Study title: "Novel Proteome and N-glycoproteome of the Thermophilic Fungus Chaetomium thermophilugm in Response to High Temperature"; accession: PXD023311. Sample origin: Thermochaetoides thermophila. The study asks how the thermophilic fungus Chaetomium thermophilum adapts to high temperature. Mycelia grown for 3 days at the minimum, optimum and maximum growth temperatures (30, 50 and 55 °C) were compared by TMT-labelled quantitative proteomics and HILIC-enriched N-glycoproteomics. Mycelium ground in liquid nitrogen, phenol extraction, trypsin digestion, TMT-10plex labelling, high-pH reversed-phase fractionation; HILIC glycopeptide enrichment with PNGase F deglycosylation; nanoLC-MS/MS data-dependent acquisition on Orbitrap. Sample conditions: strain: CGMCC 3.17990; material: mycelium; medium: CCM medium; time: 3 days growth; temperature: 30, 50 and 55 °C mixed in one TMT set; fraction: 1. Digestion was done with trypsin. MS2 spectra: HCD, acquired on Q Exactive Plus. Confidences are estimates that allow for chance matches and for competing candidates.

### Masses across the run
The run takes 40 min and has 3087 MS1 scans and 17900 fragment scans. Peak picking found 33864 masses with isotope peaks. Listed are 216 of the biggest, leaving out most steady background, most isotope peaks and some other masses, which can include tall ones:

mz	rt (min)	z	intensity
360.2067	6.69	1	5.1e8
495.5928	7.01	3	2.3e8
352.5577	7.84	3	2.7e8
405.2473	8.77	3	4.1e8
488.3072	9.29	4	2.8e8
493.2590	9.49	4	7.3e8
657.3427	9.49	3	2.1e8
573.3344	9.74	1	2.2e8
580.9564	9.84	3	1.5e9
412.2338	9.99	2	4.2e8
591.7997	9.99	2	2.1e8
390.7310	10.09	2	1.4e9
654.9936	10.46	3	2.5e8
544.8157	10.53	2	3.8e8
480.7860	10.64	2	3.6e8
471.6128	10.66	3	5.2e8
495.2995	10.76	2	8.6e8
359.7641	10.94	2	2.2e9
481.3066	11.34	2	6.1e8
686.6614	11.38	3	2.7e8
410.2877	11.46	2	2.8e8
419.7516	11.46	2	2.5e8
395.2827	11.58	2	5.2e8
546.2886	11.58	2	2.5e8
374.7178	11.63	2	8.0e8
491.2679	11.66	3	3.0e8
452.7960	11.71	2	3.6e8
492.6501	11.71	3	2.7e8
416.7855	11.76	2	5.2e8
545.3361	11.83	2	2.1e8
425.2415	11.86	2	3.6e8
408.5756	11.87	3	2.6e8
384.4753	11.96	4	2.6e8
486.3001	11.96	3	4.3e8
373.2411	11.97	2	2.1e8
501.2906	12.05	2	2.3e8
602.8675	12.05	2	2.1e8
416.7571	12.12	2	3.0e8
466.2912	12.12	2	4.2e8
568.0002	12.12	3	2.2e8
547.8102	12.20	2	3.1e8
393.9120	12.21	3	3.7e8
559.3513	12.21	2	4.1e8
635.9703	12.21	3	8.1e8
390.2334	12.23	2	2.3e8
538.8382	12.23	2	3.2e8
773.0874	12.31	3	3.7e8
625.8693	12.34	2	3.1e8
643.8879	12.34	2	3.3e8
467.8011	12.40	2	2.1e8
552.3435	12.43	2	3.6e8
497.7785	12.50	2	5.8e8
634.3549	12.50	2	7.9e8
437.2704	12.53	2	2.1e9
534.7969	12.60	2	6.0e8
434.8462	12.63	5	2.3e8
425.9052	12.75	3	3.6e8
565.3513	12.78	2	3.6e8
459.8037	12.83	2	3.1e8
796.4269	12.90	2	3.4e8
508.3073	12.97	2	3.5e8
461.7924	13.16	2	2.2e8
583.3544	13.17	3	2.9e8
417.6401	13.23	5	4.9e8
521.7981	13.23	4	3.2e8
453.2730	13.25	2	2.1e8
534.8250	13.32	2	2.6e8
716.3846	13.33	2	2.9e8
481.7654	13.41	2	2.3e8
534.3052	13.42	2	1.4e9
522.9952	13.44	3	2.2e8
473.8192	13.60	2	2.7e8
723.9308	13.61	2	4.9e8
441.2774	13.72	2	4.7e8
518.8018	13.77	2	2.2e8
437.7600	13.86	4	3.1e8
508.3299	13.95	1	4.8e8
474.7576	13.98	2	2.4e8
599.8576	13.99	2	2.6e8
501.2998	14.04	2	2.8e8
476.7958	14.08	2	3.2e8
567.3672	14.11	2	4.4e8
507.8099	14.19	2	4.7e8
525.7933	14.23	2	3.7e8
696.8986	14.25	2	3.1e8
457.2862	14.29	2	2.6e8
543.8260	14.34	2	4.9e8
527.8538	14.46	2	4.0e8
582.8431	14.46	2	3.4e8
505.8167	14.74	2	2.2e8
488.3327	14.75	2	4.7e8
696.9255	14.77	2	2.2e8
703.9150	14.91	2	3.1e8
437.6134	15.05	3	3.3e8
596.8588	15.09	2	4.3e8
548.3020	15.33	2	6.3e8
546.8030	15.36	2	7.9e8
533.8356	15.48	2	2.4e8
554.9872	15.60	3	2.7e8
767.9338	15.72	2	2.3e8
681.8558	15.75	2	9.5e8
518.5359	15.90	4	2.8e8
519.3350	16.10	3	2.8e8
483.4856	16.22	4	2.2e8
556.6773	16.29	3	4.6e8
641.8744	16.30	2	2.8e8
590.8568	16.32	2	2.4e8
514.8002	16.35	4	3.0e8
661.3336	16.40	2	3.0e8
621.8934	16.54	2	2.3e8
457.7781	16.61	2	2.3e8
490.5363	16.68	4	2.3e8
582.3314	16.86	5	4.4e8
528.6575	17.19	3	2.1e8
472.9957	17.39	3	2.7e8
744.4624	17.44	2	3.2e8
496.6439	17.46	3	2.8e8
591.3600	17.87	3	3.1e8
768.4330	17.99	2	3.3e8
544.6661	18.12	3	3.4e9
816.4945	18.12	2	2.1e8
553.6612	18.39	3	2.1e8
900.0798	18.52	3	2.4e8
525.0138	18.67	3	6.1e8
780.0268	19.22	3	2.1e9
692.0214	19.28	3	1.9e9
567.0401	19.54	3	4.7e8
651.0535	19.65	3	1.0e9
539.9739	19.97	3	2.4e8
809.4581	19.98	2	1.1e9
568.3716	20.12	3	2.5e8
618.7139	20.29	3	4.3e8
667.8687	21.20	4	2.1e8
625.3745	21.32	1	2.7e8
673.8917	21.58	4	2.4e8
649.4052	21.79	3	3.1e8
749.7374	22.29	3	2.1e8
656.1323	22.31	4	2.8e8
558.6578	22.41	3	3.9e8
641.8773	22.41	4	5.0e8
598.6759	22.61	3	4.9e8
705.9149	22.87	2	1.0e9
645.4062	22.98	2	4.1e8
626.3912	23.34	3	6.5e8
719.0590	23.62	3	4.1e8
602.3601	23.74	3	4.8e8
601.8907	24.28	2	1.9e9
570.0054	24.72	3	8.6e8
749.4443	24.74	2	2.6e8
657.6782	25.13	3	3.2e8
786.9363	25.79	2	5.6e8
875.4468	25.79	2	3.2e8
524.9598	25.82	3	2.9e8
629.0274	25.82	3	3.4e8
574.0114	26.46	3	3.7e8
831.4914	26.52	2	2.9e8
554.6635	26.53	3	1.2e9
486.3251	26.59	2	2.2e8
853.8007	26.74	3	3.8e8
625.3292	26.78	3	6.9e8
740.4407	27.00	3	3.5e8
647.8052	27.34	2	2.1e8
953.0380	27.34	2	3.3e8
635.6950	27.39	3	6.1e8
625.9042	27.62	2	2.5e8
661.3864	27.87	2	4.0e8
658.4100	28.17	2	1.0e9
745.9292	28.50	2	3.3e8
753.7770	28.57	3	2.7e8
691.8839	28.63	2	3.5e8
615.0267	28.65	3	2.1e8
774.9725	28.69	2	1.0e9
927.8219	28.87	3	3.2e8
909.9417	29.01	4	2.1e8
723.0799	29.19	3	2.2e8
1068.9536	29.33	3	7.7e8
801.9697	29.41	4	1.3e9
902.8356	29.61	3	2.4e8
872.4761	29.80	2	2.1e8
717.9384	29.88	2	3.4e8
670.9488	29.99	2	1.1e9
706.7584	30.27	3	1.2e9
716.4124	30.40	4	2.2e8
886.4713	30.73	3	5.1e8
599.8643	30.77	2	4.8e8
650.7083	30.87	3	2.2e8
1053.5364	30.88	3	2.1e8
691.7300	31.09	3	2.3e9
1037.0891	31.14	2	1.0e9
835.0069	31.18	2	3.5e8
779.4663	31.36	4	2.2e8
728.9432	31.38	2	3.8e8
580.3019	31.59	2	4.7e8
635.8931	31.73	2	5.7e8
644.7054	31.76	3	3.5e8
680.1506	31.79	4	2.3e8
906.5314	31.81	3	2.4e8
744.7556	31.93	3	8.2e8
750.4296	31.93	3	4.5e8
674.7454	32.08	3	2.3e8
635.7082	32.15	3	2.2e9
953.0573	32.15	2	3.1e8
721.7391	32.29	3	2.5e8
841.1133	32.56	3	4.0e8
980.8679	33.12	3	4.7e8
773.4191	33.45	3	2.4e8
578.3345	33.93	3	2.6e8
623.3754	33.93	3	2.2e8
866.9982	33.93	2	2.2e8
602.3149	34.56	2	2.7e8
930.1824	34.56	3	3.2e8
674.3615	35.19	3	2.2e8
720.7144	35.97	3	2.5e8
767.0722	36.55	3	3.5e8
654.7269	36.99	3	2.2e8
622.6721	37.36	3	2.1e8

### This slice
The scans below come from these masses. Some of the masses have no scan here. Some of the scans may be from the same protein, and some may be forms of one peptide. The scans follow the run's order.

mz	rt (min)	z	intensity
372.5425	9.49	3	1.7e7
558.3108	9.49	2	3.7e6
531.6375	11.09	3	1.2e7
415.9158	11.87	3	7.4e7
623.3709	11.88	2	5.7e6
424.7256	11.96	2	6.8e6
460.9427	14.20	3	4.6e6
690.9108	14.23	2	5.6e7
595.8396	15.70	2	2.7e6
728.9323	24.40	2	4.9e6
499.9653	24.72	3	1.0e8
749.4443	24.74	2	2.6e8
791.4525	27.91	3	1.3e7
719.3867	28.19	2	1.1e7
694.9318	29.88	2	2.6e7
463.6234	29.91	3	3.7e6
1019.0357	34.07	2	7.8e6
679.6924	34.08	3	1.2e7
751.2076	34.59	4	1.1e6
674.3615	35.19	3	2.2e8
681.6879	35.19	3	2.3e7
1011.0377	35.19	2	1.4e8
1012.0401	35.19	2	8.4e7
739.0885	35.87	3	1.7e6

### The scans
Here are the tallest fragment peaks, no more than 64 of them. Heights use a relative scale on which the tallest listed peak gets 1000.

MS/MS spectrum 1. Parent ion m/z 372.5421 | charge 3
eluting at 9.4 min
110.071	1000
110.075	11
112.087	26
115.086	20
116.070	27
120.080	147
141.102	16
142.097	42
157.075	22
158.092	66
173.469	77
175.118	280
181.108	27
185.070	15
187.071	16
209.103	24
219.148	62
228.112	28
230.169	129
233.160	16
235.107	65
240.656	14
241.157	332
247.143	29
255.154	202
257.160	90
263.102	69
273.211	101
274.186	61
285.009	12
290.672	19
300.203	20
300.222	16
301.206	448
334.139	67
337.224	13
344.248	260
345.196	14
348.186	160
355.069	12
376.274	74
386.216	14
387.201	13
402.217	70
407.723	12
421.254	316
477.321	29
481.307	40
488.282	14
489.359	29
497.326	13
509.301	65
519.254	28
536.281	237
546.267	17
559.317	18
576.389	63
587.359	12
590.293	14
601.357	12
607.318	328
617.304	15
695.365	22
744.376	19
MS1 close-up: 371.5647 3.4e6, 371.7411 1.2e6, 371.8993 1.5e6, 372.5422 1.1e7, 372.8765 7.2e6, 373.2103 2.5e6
Identified fragments: y1 +R 175.118, y2 +V 274.186, y3 +F 421.254, y4 +D 536.281, y5 +A 607.318, y6 +H 744.376, b1 +[TMT6plex]-A 301.206, b3 +AH 509.301, b3 2+ 255.154, b4 2+ +A 290.672, b5 +D 695.365, b5 2+ 348.186, y1-NH3 158.092, y2-NH3 257.160, y4-NH3 519.254, y5-NH3 590.293, a1 273.211, a2 344.248, a3 481.307, internal-AH-CO 181.108, internal-AD 187.071, internal-AH 209.103, internal-FV-CO 219.148, internal-DF-CO 235.107, internal-FV 247.143, internal-DF 263.102, internal-ADF 334.139, Imm-H 110.071, Imm-R-NH3 112.087, Imm-F 120.080, cleaved tag 230.169
First choice: [TMT6plex]-AAHADFVR
Estimated confidence: almost certain
Other contenders: -
Source protein: Endodeoxyribonuclease-like protein (CTHT_0007060, G0RYK9, Chaetomium thermophilum)

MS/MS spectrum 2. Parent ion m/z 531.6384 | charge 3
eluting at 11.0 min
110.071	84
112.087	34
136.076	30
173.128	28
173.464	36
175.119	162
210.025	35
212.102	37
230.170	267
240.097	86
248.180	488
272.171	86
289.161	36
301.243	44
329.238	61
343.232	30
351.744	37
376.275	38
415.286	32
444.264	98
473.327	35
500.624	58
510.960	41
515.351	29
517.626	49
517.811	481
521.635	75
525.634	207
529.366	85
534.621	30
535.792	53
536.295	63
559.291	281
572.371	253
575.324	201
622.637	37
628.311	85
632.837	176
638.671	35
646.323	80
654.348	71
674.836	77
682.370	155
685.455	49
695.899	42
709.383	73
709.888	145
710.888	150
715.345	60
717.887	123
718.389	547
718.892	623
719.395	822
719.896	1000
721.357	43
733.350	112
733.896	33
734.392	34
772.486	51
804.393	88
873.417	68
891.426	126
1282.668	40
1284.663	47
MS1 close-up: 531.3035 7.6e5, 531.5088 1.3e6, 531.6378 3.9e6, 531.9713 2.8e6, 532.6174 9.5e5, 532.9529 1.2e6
Identified fragments: y1 +R 175.119, y4 2+ +IGK[TMT6plex] 351.744, y8 2+ 517.811, y9 2+ +D 575.324, y10 2+ +D 632.837, b1 +[TMT6plex]-V 329.238, b2 +D 444.264, b3 +D 559.291, b4 +S 646.323, b5 +S 733.350, b6 +A 804.393, b7 +S 891.426, y2-NH3 515.351, y3-NH3 572.371, y4-NH3 685.455, y4-NH3 2+ 343.232, y5-NH3 772.486, b4-H2O 628.311, b5-H2O 715.345, b7-H2O 873.417, a1 301.243, precursor-H2O 3+ 525.634, Imm-R-NH3 112.087, cleaved tag 230.170
First choice: [TMT6plex]-VDDSSASIGK[TMT6plex]R
Estimated confidence: almost certain
Other contenders: -
Source protein: glycine--tRNA ligase (CTHT_0023340, G0S4S3, Chaetomium thermophilum)

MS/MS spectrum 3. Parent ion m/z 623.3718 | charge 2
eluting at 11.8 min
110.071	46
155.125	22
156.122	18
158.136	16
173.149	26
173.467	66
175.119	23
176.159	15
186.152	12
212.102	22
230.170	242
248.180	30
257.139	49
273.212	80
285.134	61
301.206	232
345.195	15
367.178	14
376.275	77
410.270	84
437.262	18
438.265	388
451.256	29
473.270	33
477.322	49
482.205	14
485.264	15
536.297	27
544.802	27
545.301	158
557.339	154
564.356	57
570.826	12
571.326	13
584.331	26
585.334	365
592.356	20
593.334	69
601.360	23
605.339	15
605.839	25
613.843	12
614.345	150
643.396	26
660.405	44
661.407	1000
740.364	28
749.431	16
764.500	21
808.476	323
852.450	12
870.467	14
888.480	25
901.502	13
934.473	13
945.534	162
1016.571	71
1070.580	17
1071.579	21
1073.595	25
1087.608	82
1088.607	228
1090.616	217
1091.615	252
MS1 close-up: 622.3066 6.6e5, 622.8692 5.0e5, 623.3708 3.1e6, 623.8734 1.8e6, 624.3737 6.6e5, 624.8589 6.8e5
Identified fragments: y1 +K[TMT6plex] 376.275, y2 +T 477.322, y3 +S 564.356, y4 +P 661.407, y5 +F 808.476, y6 +H 945.534, y6 2+ 473.270, b1 +[TMT6plex]-A 301.206, b2 +H 438.265, b3 +F 585.334, b6 +PST 870.467, y4-H2O 643.396, b6-H2O 852.450, a1 273.212, a2 410.270, a3 557.339, internal-HF-CO 257.139, internal-HF 285.134, Imm-H 110.071, cleaved tag 230.170
First choice: [TMT6plex]-AHFPSTK[TMT6plex]
Estimated confidence: almost certain
Other contenders: -
Source protein: ATP citrate synthase (CTHT_0015950, G0S246, Chaetomium thermophilum)

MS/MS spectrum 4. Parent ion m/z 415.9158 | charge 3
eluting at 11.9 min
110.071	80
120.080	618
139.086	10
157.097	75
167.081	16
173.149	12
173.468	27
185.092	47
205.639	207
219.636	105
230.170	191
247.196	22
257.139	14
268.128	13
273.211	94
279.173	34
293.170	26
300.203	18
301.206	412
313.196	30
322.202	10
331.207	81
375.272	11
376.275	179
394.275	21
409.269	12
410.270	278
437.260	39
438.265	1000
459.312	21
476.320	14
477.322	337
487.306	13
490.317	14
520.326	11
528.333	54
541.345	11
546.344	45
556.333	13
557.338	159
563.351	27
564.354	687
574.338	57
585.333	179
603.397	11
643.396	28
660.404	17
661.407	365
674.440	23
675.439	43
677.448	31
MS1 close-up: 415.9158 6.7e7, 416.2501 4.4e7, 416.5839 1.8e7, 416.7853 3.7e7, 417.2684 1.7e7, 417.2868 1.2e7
Same neutral mass as scan 3, in a different charge state and at about the same time. The peaks in common include that scan's b1, b2, b3, y1, y2, y3 and y4.
Identified fragments: y1 +K[TMT6plex] 376.275, y2 +T 477.322, y3 +S 564.354, y4 +P 661.407, y4 2+ 331.207, b1 +[TMT6plex]-A 301.206, b2 +H 438.265, b2 2+ 219.636, b3 +F 585.333, b3 2+ 293.170, y2-H2O 459.312, y3-H2O 546.344, y4-H2O 643.396, y4-H2O 2+ 322.202, a1 273.211, a2 410.270, a3 557.338, internal-PS-CO 157.097, internal-PS-H2O 167.081, internal-PS 185.092, Imm-H 110.071, Imm-F 120.080, cleaved tag 230.170
First choice: [TMT6plex]-AHFPSTK[TMT6plex]
Estimated confidence: almost certain
Other contenders: -
Source protein: ATP citrate synthase (CTHT_0015950, G0S246, Chaetomium thermophilum)

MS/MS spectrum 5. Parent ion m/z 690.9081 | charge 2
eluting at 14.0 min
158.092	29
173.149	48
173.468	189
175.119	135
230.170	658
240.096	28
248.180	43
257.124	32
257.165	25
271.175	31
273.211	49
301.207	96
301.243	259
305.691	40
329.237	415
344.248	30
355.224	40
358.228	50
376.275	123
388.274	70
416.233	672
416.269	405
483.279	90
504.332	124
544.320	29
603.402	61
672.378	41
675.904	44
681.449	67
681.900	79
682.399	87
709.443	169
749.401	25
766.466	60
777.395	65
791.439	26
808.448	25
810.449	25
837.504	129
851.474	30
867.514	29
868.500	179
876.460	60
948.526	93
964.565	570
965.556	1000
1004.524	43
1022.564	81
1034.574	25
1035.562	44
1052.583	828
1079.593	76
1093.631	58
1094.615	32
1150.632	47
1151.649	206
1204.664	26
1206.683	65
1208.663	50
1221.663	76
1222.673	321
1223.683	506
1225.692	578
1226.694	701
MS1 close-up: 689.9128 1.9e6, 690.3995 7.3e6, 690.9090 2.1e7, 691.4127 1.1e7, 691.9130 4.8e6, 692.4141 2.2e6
Identified fragments: y1 +R 175.119, y4 +QQL 544.320, y5 +Q 672.378, y7 +PV 868.500, y8 2+ +P 483.279, y9 +S 1052.583, b1 +[TMT6plex]-V 329.237, b2 +S 416.269, b5 +PPV 709.443, b6 +Q 837.504, b7 +Q 965.556, y1-NH3 158.092, y2-NH3 271.175, y7-NH3 851.474, y9-H2O 1034.574, y9-NH3 1035.562, b7-NH3 948.526, a1 301.243, a2 388.274, a5 681.449, precursor-H2O 2+ 681.900, precursor-NH3 2+ 682.399, internal-QQ 257.124, cleaved tag 230.170
First choice: [TMT6plex]-VSPPVQQQLR
Estimated confidence: almost certain
Other contenders: -
Source protein: Phosphatase PP2A regulatory subunit A/Splicing factor 3B subunit 1-like HEAT repeat domain-containing protein (CTHT_0026380, G0S6I9, Chaetomium thermophilum)

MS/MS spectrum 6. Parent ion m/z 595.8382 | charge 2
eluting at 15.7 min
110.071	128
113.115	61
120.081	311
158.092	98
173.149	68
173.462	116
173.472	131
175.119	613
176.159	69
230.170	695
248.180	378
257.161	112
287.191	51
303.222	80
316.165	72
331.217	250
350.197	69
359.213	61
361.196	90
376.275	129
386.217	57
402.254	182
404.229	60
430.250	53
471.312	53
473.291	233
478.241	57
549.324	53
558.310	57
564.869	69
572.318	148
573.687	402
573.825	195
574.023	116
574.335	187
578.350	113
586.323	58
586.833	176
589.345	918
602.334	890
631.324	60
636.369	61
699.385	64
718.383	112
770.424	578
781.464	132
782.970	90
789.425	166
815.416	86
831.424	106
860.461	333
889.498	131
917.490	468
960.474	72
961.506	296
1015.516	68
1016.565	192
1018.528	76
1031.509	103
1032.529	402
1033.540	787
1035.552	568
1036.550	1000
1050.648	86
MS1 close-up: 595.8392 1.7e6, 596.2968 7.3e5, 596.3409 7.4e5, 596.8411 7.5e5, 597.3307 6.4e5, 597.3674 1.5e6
Identified fragments: y1 +R 175.119, y5 589.345, y6 +E 718.383, y7 +A 789.425, y8 +A 860.461, b1 +[TMT6plex]-T 331.217, b2 +A 402.254, b3 +A 473.291, b4 +E 602.334, b5 +P 699.385, b6 +A 770.424, b7 +F 917.490, b8 +V 1016.565, y1-NH3 158.092, y2-NH3 257.161, y3-NH3 404.229, y5-NH3 572.318, a1 303.222, a4 574.335, a7 889.498, precursor-H2O 2+ 586.833, internal-PAF 316.165, Imm-F 120.081, cleaved tag 230.170
First choice: [TMT6plex]-TAAEPAFVR
Estimated confidence: almost certain
Other contenders: -
Source protein: Mitotic checkpoint regulator, MAD2B-interacting-domain-containing protein (CTHT_0024450, G0S5D8, Chaetomium thermophilum)

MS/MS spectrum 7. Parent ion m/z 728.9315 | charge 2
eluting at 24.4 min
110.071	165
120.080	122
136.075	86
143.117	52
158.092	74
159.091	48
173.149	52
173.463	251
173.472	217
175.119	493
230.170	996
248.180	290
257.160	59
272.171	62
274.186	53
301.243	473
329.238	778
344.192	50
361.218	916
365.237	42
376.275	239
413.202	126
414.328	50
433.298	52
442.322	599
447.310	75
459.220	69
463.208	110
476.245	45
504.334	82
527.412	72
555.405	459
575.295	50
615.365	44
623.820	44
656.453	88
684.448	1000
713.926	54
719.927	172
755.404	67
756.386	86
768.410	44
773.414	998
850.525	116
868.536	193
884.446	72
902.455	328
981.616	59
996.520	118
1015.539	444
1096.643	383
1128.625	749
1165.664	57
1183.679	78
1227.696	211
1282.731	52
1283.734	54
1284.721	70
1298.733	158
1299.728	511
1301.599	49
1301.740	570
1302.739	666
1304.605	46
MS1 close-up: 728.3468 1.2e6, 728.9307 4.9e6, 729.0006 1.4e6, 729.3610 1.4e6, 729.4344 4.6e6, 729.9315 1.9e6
Identified fragments: y1 +R 175.119, y2 +V 274.186, y3 +S 361.218, y4 +N[Deamidated] 476.245, y7 +PSI 773.414, y8 +E 902.455, y9 +I 1015.539, y10 +L 1128.625, b1 +[TMT6plex]-V 329.238, b2 +L 442.322, b3 +I 555.405, b4 +E 684.448, b6 +PS 868.536, b7 +I 981.616, b8 +N[Deamidated] 1096.643, b9 +S 1183.679, b10 +V 1282.731, y1-NH3 158.092, y2-NH3 257.160, y3-NH3 344.192, y4-NH3 459.220, y7-H2O 755.404, y7-NH3 756.386, y8-H2O 884.446, b6-H2O 850.525, b9-H2O 1165.664, a1 301.243, a2 414.328, a3 527.412, a4 656.453, precursor-H2O 2+ 719.927, internal-PSIN[Deamidated] 413.202, cleaved tag 230.170, b10 iso1 1283.734
First choice: [TMT6plex]-VLIEPSIN[Deamidated]SVR
Estimated confidence: almost certain
Other contenders: -
Source protein: ARP2/3 complex 20 kDa subunit-like protein (CTHT_0011590, G0S0X6, Chaetomium thermophilum)

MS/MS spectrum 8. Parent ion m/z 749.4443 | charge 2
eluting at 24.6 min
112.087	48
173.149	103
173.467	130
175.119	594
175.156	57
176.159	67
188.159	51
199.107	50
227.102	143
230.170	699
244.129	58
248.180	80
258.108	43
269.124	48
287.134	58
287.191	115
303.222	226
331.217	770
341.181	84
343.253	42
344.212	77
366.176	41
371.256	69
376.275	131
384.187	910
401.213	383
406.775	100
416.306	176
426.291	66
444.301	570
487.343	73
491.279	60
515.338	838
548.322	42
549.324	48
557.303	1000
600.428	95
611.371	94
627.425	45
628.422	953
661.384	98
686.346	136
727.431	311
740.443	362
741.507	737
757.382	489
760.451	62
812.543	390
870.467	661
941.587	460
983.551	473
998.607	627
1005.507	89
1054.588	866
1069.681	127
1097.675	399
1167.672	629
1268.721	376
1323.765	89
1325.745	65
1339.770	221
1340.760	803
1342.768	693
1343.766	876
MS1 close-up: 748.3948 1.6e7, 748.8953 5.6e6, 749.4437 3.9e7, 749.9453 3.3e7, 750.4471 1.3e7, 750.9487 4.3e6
Identified fragments: y1 +R 175.119, y3 +PE 401.213, y5 +GV 557.303, y6 +E 686.346, y7 +A 757.382, y8 +I 870.467, y9 +I 983.551, y10 +A 1054.588, y11 +I 1167.672, b1 +[TMT6plex]-T 331.217, b2 +I 444.301, b3 +A 515.338, b4 +I 628.422, b5 +I 741.507, b6 +A 812.543, b7 +E 941.587, b8 +G 998.607, b9 +V 1097.675, b11 +PE 1323.765, y2-NH3 287.134, y3-NH3 384.187, b2-H2O 426.291, a1 303.222, a2 416.306, a3 487.343, a4 600.428, a9 1069.681, precursor-H2O 2+ 740.443, internal-PE-CO 199.107, internal-PE 227.102, internal-AEG 258.108, Imm-R-NH3 112.087, cleaved tag 230.170
First choice: [TMT6plex]-TIAIIAEGVPER
Estimated confidence: almost certain
Other contenders: -
Source protein: ATP citrate synthase (CTHT_0015950, G0S246, Chaetomium thermophilum)

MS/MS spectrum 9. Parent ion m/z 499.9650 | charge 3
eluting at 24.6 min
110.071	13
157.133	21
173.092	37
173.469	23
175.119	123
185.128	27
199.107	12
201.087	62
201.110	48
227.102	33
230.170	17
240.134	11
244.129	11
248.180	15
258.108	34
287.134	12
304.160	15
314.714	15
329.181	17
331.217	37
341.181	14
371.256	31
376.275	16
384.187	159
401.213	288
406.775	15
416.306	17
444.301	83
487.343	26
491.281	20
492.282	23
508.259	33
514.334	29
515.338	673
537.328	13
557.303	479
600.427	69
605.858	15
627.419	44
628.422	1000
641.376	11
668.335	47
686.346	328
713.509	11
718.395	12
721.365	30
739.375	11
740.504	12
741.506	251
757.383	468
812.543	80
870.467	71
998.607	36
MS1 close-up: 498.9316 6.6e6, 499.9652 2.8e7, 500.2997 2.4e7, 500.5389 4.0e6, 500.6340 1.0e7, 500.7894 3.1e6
The same neutral mass as scan 8, at another charge and at about the same time. The peaks in common include that scan's b6, b8, y1, y3, y5, y6, y7 and y8.
Identified fragments: y1 +R 175.119, y2 +E 304.160, y3 +P 401.213, y3 2+ 201.110, y5 +GV 557.303, y6 +E 686.346, y7 +A 757.383, y8 +I 870.467, y9 2+ +I 492.282, b1 +[TMT6plex]-T 331.217, b2 +I 444.301, b3 +A 515.338, b4 +I 628.422, b5 +I 741.506, b6 +A 812.543, b8 +EG 998.607, y2-NH3 287.134, y3-NH3 384.187, y6-H2O 668.335, y7-H2O 739.375, a2 416.306, a3 487.343, a4 600.427, a5 713.509, internal-IA-CO 157.133, internal-AE-CO 173.092, internal-IA 185.128, internal-PE-CO 199.107, internal-AE 201.087, internal-PE 227.102, internal-AEG 258.108, cleaved tag 230.170
First choice: [TMT6plex]-TIAIIAEGVPER
Estimated confidence: almost certain
Other contenders: -
Source protein: ATP citrate synthase (CTHT_0015950, G0S246, Chaetomium thermophilum)

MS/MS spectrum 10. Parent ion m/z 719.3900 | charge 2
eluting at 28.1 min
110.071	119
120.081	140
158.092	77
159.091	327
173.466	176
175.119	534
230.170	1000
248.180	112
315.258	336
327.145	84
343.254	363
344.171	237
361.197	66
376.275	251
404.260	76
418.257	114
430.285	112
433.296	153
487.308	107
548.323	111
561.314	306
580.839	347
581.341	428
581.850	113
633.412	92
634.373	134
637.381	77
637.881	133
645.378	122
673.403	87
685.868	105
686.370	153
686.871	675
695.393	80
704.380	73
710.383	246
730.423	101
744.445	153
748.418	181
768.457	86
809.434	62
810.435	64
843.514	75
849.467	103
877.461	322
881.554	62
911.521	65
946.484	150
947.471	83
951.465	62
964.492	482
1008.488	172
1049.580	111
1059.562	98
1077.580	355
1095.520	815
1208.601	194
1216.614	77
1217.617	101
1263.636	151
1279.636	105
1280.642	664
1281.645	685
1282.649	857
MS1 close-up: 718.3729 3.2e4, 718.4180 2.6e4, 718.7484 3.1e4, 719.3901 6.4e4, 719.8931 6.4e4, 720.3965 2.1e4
Identified fragments: y1 +R 175.119, y2 +W 361.197, y4 +SL 561.314, y7 +FNE 951.465, y8 +G 1008.488, y9 +S 1095.520, b1 +[TMT6plex]-I 343.254, b2 +S 430.285, b3 +G 487.308, b4 +F 634.373, b5 +N 748.418, b6 +E 877.461, b7 +S 964.492, b8 +L 1077.580, y1-NH3 158.092, y2-NH3 344.171, b7-H2O 946.484, b7-NH3 947.471, b8-H2O 1059.562, a1 315.258, a6 849.467, a8 1049.580, precursor-H2O 2+ 710.383, Imm-F 120.081, Imm-W 159.091, cleaved tag 230.170
First choice: [TMT6plex]-ISGFNESLWR
Estimated confidence: almost certain
Other contenders: -
Source protein: Phosphoglycerate mutase-like protein (CTHT_0002450, G0RZC2, Chaetomium thermophilum)

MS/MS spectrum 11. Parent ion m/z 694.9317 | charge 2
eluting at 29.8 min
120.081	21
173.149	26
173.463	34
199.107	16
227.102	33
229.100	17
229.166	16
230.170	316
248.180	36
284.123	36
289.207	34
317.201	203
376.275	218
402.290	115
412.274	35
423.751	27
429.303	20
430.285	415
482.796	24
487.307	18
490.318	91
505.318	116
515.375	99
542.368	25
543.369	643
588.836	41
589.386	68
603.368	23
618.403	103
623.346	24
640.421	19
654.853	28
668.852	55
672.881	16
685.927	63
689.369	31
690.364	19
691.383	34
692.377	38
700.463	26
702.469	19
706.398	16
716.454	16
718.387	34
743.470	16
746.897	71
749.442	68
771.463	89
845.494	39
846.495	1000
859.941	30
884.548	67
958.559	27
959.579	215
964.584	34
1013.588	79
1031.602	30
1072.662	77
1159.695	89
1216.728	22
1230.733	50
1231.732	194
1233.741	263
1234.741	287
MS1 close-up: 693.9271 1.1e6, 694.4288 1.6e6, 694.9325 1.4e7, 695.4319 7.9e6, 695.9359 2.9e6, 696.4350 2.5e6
Identified fragments: y1 +K[TMT6plex] 376.275, y2 +E 505.318, y3 +L 618.403, y4 +M 749.442, y5 +P 846.495, y5 2+ 423.751, y6 +L 959.579, y7 +I 1072.662, b1 +[TMT6plex]-S 317.201, b2 +I 430.285, b3 +L 543.369, b4 +P 640.421, b5 +M 771.463, b6 +L 884.548, b7 +E 1013.588, y2-H2O 487.307, b2-H2O 412.274, a1 289.207, a2 402.290, a3 515.375, a5 743.470, precursor-H2O 2+ 685.927, internal-PM 229.100, cleaved tag 230.170
First choice: [TMT6plex]-SILPMLEK[TMT6plex]
Estimated confidence: almost certain
Other contenders: -
Source protein: Phosphatase PP2A regulatory subunit A/Splicing factor 3B subunit 1-like HEAT repeat domain-containing protein (CTHT_0026380, G0S6I9, Chaetomium thermophilum)

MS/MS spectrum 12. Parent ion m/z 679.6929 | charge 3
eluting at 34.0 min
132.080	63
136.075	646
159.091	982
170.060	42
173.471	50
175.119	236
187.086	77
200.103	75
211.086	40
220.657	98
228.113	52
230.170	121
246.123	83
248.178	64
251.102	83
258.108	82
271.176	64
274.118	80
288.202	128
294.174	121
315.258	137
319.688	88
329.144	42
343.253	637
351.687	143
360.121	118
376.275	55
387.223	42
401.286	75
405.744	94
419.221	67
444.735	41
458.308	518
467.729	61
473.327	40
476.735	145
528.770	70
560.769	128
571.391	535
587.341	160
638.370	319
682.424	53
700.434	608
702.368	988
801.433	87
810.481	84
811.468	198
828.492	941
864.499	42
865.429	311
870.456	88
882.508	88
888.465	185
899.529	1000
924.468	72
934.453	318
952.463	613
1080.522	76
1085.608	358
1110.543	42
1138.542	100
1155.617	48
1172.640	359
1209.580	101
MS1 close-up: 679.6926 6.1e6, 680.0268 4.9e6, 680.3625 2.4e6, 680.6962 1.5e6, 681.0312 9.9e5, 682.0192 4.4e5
Identified fragments: y1 +R 175.119, y2 +I 288.202, y3 +L 401.286, y4 +G 458.308, y5 +L 571.391, y6 +E 700.434, y7 +Q 828.492, y8 +A 899.529, y9 +W 1085.608, y10 +S 1172.640, b1 +[TMT6plex]-I 343.253, b3 +PM[Oxidation] 587.341, b4 +D 702.368, b5 +Y 865.429, b6 +S 952.463, b7 +W 1138.542, b8 +A 1209.580, y2-NH3 271.176, y6-H2O 682.424, y7-H2O 810.481, y7-NH3 811.468, y7-H2O 2+ 405.744, y8-NH3 882.508, y10-NH3 1155.617, b4-CH4SO 638.370, b5-CH4SO 801.433, b6-CH4SO 888.465, b6-H2O 934.453, a1 315.258, a6 924.468, a7 1110.543, internal-AQ 200.103, internal-SW-CO 246.123, internal-YS 251.102, internal-QE 258.108, internal-SW 274.118, internal-AQE 329.144, internal-PM[Oxidation]D 360.121, Imm-Y 136.075, Imm-W 159.091, cleaved tag 230.170
First choice: [TMT6plex]-IPM[Oxidation]DYSWAQELGLIR
Estimated confidence: almost certain
Other contenders: -
Source protein: ATP citrate synthase (CTHT_0015950, G0S246, Chaetomium thermophilum)

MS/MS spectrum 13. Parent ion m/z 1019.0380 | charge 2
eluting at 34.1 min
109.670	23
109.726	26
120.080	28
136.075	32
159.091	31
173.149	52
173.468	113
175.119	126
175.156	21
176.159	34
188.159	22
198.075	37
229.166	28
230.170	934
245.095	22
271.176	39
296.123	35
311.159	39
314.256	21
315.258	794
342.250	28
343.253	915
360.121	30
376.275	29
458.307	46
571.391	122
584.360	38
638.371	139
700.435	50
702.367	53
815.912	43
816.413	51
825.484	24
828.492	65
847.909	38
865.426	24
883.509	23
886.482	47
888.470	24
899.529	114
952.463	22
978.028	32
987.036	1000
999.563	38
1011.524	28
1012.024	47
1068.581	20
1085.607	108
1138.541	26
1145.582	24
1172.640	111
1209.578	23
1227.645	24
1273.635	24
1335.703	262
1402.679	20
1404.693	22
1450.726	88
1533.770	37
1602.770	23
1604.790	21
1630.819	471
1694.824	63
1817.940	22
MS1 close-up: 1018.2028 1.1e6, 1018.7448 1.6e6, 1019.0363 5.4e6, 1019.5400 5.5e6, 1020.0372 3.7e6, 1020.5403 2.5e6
Same neutral mass as scan 12, at another charge and at about the same time. Shared peaks include scan 12's y1, y4, y5, y6, y7, y8, y9 and y10.
Identified fragments: y1 +R 175.119, y4 +GLI 458.307, y5 +L 571.391, y6 +E 700.435, y7 +Q 828.492, y8 +A 899.529, y9 +W 1085.607, y10 +S 1172.640, y11 +Y 1335.703, y12 +D 1450.726, y14 +PM[Oxidation] 1694.824, y14 2+ 847.909, b1 +[TMT6plex]-I 343.253, b4 +PM[Oxidation]D 702.367, b5 +Y 865.426, b6 +S 952.463, b7 +W 1138.541, b8 +A 1209.578, y2-NH3 271.176, y9-NH3 1068.581, y13-CH4SO 1533.770, y14-CH4SO 1630.819, y14-CH4SO 2+ 815.912, b4-CH4SO 638.371, b6-CH4SO 888.470, b8-CH4SO 1145.582, b9-CH4SO 1273.635, b10-CH4SO 1402.679, a1 315.258, precursor-CH4SO 2+ 987.036, internal-PM[Oxidation] 245.095, internal-PM[Oxidation]D 360.121, Imm-Y 136.075, Imm-W 159.091, cleaved tag 230.170, y14-CH4SO 2+ iso1 816.413
First choice: [TMT6plex]-IPM[Oxidation]DYSWAQELGLIR
Estimated confidence: almost certain
Other contenders: -
Source protein: ATP citrate synthase (CTHT_0015950, G0S246, Chaetomium thermophilum)

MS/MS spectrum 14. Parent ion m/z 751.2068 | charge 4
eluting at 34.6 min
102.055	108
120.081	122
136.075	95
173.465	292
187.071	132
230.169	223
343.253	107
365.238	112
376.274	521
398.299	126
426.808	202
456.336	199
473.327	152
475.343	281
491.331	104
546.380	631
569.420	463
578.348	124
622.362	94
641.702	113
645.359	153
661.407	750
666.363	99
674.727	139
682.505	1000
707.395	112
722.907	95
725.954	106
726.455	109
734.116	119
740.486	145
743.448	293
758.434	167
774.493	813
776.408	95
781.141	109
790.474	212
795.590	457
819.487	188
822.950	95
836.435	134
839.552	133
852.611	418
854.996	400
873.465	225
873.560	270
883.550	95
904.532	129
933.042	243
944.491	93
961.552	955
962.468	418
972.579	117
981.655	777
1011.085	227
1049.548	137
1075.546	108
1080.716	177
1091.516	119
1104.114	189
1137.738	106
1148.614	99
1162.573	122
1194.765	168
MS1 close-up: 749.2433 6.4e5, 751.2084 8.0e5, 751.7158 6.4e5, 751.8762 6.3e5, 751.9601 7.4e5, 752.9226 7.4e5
Identified fragments: y1 +K[TMT6plex] 376.274, y2 +V 475.343, y3 +A 546.380, y4 +D 661.407, y5 +I 774.493, y6 +V 873.560, y9 2+ +E[Carbamidomethyl]YK[TMT6plex] 790.474, y10 2+ +E 854.996, y11 2+ +V 904.532, y12 2+ +G 933.042, y12 3+ 622.362, y13 2+ +G 961.552, y14 2+ +V 1011.085, y16 2+ +GE 1104.114, b1 +[TMT6plex]-I 343.253, b2 +L 456.336, b3 +L 569.420, b4 +L 682.505, b5 +L 795.590, b6 +G 852.611, b7 +E 981.655, b8 +V 1080.716, b9 +G 1137.738, b10 +G 1194.765, internal-GE 187.071, internal-E[Carbamidomethyl]YK[TMT6plex] 707.395, internal-EE[Carbamidomethyl]YK[TMT6plex] 836.435, Imm-E 102.055, Imm-Y 136.075, cleaved tag 230.169
First choice: [TMT6plex]-ILLLLGEVGGVEE[Carbamidomethyl]YK[TMT6plex]VIDAVK[TMT6plex]
Estimated confidence: about even
Other contenders: [TMT6plex]-ILLLLGEVGGVE[Carbamidomethyl]EYK[TMT6plex]VIDAVK[TMT6plex] - less likely
The peaks do not settle the modification site.
Source protein: ATP citrate synthase (CTHT_0015950, G0S246, Chaetomium thermophilum), if the peptide is right

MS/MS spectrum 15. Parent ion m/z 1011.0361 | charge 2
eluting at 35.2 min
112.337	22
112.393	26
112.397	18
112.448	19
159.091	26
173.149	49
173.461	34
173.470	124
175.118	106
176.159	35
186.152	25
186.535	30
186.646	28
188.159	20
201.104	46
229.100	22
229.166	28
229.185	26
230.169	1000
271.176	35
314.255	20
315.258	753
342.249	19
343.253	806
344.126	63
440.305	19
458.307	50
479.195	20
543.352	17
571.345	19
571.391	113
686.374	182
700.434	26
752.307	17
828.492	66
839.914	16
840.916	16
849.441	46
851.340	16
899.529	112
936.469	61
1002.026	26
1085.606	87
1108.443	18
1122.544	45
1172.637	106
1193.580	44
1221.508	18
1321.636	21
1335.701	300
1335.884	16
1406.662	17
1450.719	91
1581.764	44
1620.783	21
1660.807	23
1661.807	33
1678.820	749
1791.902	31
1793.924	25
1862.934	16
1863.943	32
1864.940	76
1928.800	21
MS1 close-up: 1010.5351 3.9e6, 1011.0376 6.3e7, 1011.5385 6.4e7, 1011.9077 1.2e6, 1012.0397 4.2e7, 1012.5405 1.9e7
Relative to scan 12, this peptide measures about 16.00 Da lighter. The peaks in common include that scan's y1, y4, y5, y6, y7, y8, y9 and y10. Moved by the same mass: that scan's b3 to 571.345, b4 to 686.374, b5 to 849.441, b6 to 936.469, b7 to 1122.544.
Identified fragments: y1 +R 175.118, y4 +GLI 458.307, y5 +L 571.391, y6 +E 700.434, y7 +Q 828.492, y8 +A 899.529, y9 +W 1085.606, y10 +S 1172.637, y11 +Y 1335.701, y12 +D 1450.719, y13 +M 1581.764, y14 +P 1678.820, y14 2+ 839.914, b1 +[TMT6plex]-I 343.253, b2 +P 440.305, b3 +M 571.345, b4 +D 686.374, b5 +Y 849.441, b6 +S 936.469, b7 +W 1122.544, b8 +A 1193.580, b9 +Q 1321.636, b12 +ELG 1620.783, y2-NH3 271.176, y14-H2O 1660.807, y14-NH3 1661.807, a1 315.258, a3 543.352, precursor-H2O 2+ 1002.026, internal-PM-CO 201.104, internal-PM 229.100, internal-PMD 344.126, Imm-W 159.091, cleaved tag 230.169
First choice: [TMT6plex]-IPMDYSWAQELGLIR
Estimated confidence: almost certain
Other contenders: -
Source protein: ATP citrate synthase (CTHT_0015950, G0S246, Chaetomium thermophilum)

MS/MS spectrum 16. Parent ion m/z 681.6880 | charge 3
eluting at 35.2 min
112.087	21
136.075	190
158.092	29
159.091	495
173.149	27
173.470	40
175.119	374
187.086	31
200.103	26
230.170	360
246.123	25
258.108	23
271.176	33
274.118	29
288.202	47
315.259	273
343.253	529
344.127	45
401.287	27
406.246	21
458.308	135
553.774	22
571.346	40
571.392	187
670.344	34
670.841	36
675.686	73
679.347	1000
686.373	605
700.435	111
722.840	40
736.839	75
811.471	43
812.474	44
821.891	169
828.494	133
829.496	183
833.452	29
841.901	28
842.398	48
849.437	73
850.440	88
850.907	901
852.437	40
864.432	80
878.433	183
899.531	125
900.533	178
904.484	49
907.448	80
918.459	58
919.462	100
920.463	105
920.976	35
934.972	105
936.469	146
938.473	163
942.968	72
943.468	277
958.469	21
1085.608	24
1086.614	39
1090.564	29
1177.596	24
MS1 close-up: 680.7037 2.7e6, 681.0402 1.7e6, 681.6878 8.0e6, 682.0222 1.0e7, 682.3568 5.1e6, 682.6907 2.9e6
Identified fragments: none
First choice: none found

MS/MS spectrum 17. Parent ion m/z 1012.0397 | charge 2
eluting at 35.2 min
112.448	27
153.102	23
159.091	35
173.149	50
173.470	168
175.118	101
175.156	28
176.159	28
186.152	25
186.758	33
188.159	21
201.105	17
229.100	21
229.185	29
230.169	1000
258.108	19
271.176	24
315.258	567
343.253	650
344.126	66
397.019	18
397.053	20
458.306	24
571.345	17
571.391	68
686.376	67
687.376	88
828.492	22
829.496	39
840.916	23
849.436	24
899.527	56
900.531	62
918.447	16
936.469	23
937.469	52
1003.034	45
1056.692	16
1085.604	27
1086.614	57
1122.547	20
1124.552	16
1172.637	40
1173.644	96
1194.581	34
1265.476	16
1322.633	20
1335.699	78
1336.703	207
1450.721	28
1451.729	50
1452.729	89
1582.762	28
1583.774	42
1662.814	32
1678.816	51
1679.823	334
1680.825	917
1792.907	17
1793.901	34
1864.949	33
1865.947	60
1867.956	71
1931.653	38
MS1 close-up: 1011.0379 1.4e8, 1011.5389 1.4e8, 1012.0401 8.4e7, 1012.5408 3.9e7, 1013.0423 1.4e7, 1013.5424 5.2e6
Identified fragments: y1 +R 175.118, y4 +GLI 458.306, y5 +L 571.391, y7 +QE 828.492, y8 +A 899.527, y9 +W 1085.604, y10 +S 1172.637, y11 +Y 1335.699, y12 +D 1450.721, y14 +PM 1678.816, b1 +[TMT6plex]-I 343.253, b3 +PM 571.345, b4 +D 686.376, b5 +Y 849.436, b6 +S 936.469, b7 +W 1122.547, y2-NH3 271.176, b6-H2O 918.447, a1 315.258, internal-PMD 344.126, Imm-W 159.091, cleaved tag 230.169, b4 iso1 687.376, y7 iso1 829.496, y8 iso1 900.531, b6 iso1 937.469, y9 iso1 1086.614, y10 iso1 1173.644, y11 iso1 1336.703, y12 iso1 1451.729, y12 iso2 1452.729, y14 iso1 1679.823, y14 iso2 1680.825
First choice: [TMT6plex]-IPMDYSWAQELGLIR with an M+2 precursor
Estimated confidence: almost certain
Other contenders: -
Source protein: ATP citrate synthase (CTHT_0015950, G0S246, Chaetomium thermophilum)

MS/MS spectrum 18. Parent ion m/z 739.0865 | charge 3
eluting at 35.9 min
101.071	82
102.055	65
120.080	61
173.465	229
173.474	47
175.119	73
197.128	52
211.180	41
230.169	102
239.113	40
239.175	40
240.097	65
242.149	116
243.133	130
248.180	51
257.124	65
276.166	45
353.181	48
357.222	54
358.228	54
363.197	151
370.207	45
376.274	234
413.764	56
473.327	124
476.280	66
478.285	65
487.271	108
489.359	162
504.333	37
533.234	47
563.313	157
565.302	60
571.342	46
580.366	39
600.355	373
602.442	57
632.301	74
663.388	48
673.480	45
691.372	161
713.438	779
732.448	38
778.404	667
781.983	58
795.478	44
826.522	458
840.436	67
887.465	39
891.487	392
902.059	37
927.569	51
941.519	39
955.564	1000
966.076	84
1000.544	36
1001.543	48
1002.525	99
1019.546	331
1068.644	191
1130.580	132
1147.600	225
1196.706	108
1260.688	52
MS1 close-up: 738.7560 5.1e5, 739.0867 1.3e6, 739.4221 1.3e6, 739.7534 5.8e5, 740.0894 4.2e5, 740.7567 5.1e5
Identified fragments: y1 +R 175.119, y2 +T 276.166, y3 +S 363.197, y4 +L 476.280, y5 +S 563.313, y6 +Q 691.372, y7 +S 778.404, y8 +L 891.487, y9 +Q 1019.546, y10 +Q 1147.600, y11 +I 1260.688, b1 +[TMT6plex]-Q 358.228, b2 +E 487.271, b3 +L 600.355, b4 +I 713.438, b5 +L 826.522, b6 +E 955.564, b7 +I 1068.644, b8 +Q 1196.706, y9-H2O 1001.543, y9-NH3 1002.525, y10-NH3 1130.580, y10-H2O 2+ 565.302, a6 927.569, internal-IQ 242.149, internal-EL 243.133, internal-QQ 257.124, internal-IQQ 370.207, Imm-Q 101.071, Imm-E 102.055, cleaved tag 230.169
First choice: [TMT6plex]-QELILEIQQLSQSLSTR
Estimated confidence: almost certain
Other contenders: -
Source protein: Uncharacterized protein (CTHT_0021780, G0S3M4, Chaetomium thermophilum)

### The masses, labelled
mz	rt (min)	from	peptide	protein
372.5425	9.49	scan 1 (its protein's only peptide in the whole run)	[TMT6plex]-AAHADFVR	Endodeoxyribonuclease-like protein (G0RYK9) (rests on one peptide)
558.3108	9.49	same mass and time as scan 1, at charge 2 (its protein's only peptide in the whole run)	[TMT6plex]-AAHADFVR	Endodeoxyribonuclease-like protein (G0RYK9) (rests on one peptide)
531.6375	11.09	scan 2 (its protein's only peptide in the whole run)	[TMT6plex]-VDDSSASIGK[TMT6plex]R	glycine--tRNA ligase (G0S4S3) (rests on one peptide)
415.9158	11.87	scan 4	[TMT6plex]-AHFPSTK[TMT6plex]	ATP citrate synthase (G0S246)
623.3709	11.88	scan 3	[TMT6plex]-AHFPSTK[TMT6plex]	ATP citrate synthase (G0S246)
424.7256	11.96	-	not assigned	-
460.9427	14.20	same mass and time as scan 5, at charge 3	[TMT6plex]-VSPPVQQQLR	Phosphatase PP2A regulatory subunit A/Splicing factor 3B subunit 1-like HEAT repeat domain-containing protein (G0S6I9)
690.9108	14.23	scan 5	[TMT6plex]-VSPPVQQQLR	Phosphatase PP2A regulatory subunit A/Splicing factor 3B subunit 1-like HEAT repeat domain-containing protein (G0S6I9)
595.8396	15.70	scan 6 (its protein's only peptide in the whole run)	[TMT6plex]-TAAEPAFVR	Mitotic checkpoint regulator, MAD2B-interacting-domain-containing protein (G0S5D8) (rests on one peptide)
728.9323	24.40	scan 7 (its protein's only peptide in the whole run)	[TMT6plex]-VLIEPSIN[Deamidated]SVR	ARP2/3 complex 20 kDa subunit-like protein (G0S0X6) (rests on one peptide)
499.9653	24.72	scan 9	[TMT6plex]-TIAIIAEGVPER	ATP citrate synthase (G0S246)
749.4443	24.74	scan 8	[TMT6plex]-TIAIIAEGVPER	ATP citrate synthase (G0S246)
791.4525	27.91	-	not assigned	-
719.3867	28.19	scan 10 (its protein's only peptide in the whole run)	[TMT6plex]-ISGFNESLWR	Phosphoglycerate mutase-like protein (G0RZC2) (rests on one peptide)
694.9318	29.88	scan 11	[TMT6plex]-SILPMLEK[TMT6plex]	Phosphatase PP2A regulatory subunit A/Splicing factor 3B subunit 1-like HEAT repeat domain-containing protein (G0S6I9)
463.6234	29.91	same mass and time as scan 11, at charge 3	[TMT6plex]-SILPMLEK[TMT6plex]	Phosphatase PP2A regulatory subunit A/Splicing factor 3B subunit 1-like HEAT repeat domain-containing protein (G0S6I9)
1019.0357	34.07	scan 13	[TMT6plex]-IPM[Oxidation]DYSWAQELGLIR	ATP citrate synthase (G0S246)
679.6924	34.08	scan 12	[TMT6plex]-IPM[Oxidation]DYSWAQELGLIR	ATP citrate synthase (G0S246)
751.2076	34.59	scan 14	[TMT6plex]-ILLLLGEVGGVEE[Carbamidomethyl]YK[TMT6plex]VIDAVK[TMT6plex] (uncertain)	ATP citrate synthase (G0S246), if the peptide is right
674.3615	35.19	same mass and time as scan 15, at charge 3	[TMT6plex]-IPMDYSWAQELGLIR	ATP citrate synthase (G0S246)
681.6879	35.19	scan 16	not assigned	-
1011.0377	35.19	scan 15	[TMT6plex]-IPMDYSWAQELGLIR	ATP citrate synthase (G0S246)
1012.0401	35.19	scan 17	[TMT6plex]-IPMDYSWAQELGLIR with an M+2 precursor	ATP citrate synthase (G0S246)
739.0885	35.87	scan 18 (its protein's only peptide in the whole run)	[TMT6plex]-QELILEIQQLSQSLSTR	Uncharacterized protein (G0S3M4) (rests on one peptide)

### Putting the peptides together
- Scans 3, 4, 8, 9, 12, 13, 15 and 17: 3 peptides of ATP citrate synthase (CTHT_0015950, G0S246, Chaetomium thermophilum). These scans cover residues 138-149, 366-380 and 541-547 of its 659 residues. Scan 14 may belong here too.
- Scans 5 and 11: 2 peptides of Phosphatase PP2A regulatory subunit A/Splicing factor 3B subunit 1-like HEAT repeat domain-containing protein (CTHT_0026380, G0S6I9, Chaetomium thermophilum). These scans cover residues 158-167 and 507-514 of its 612 residues.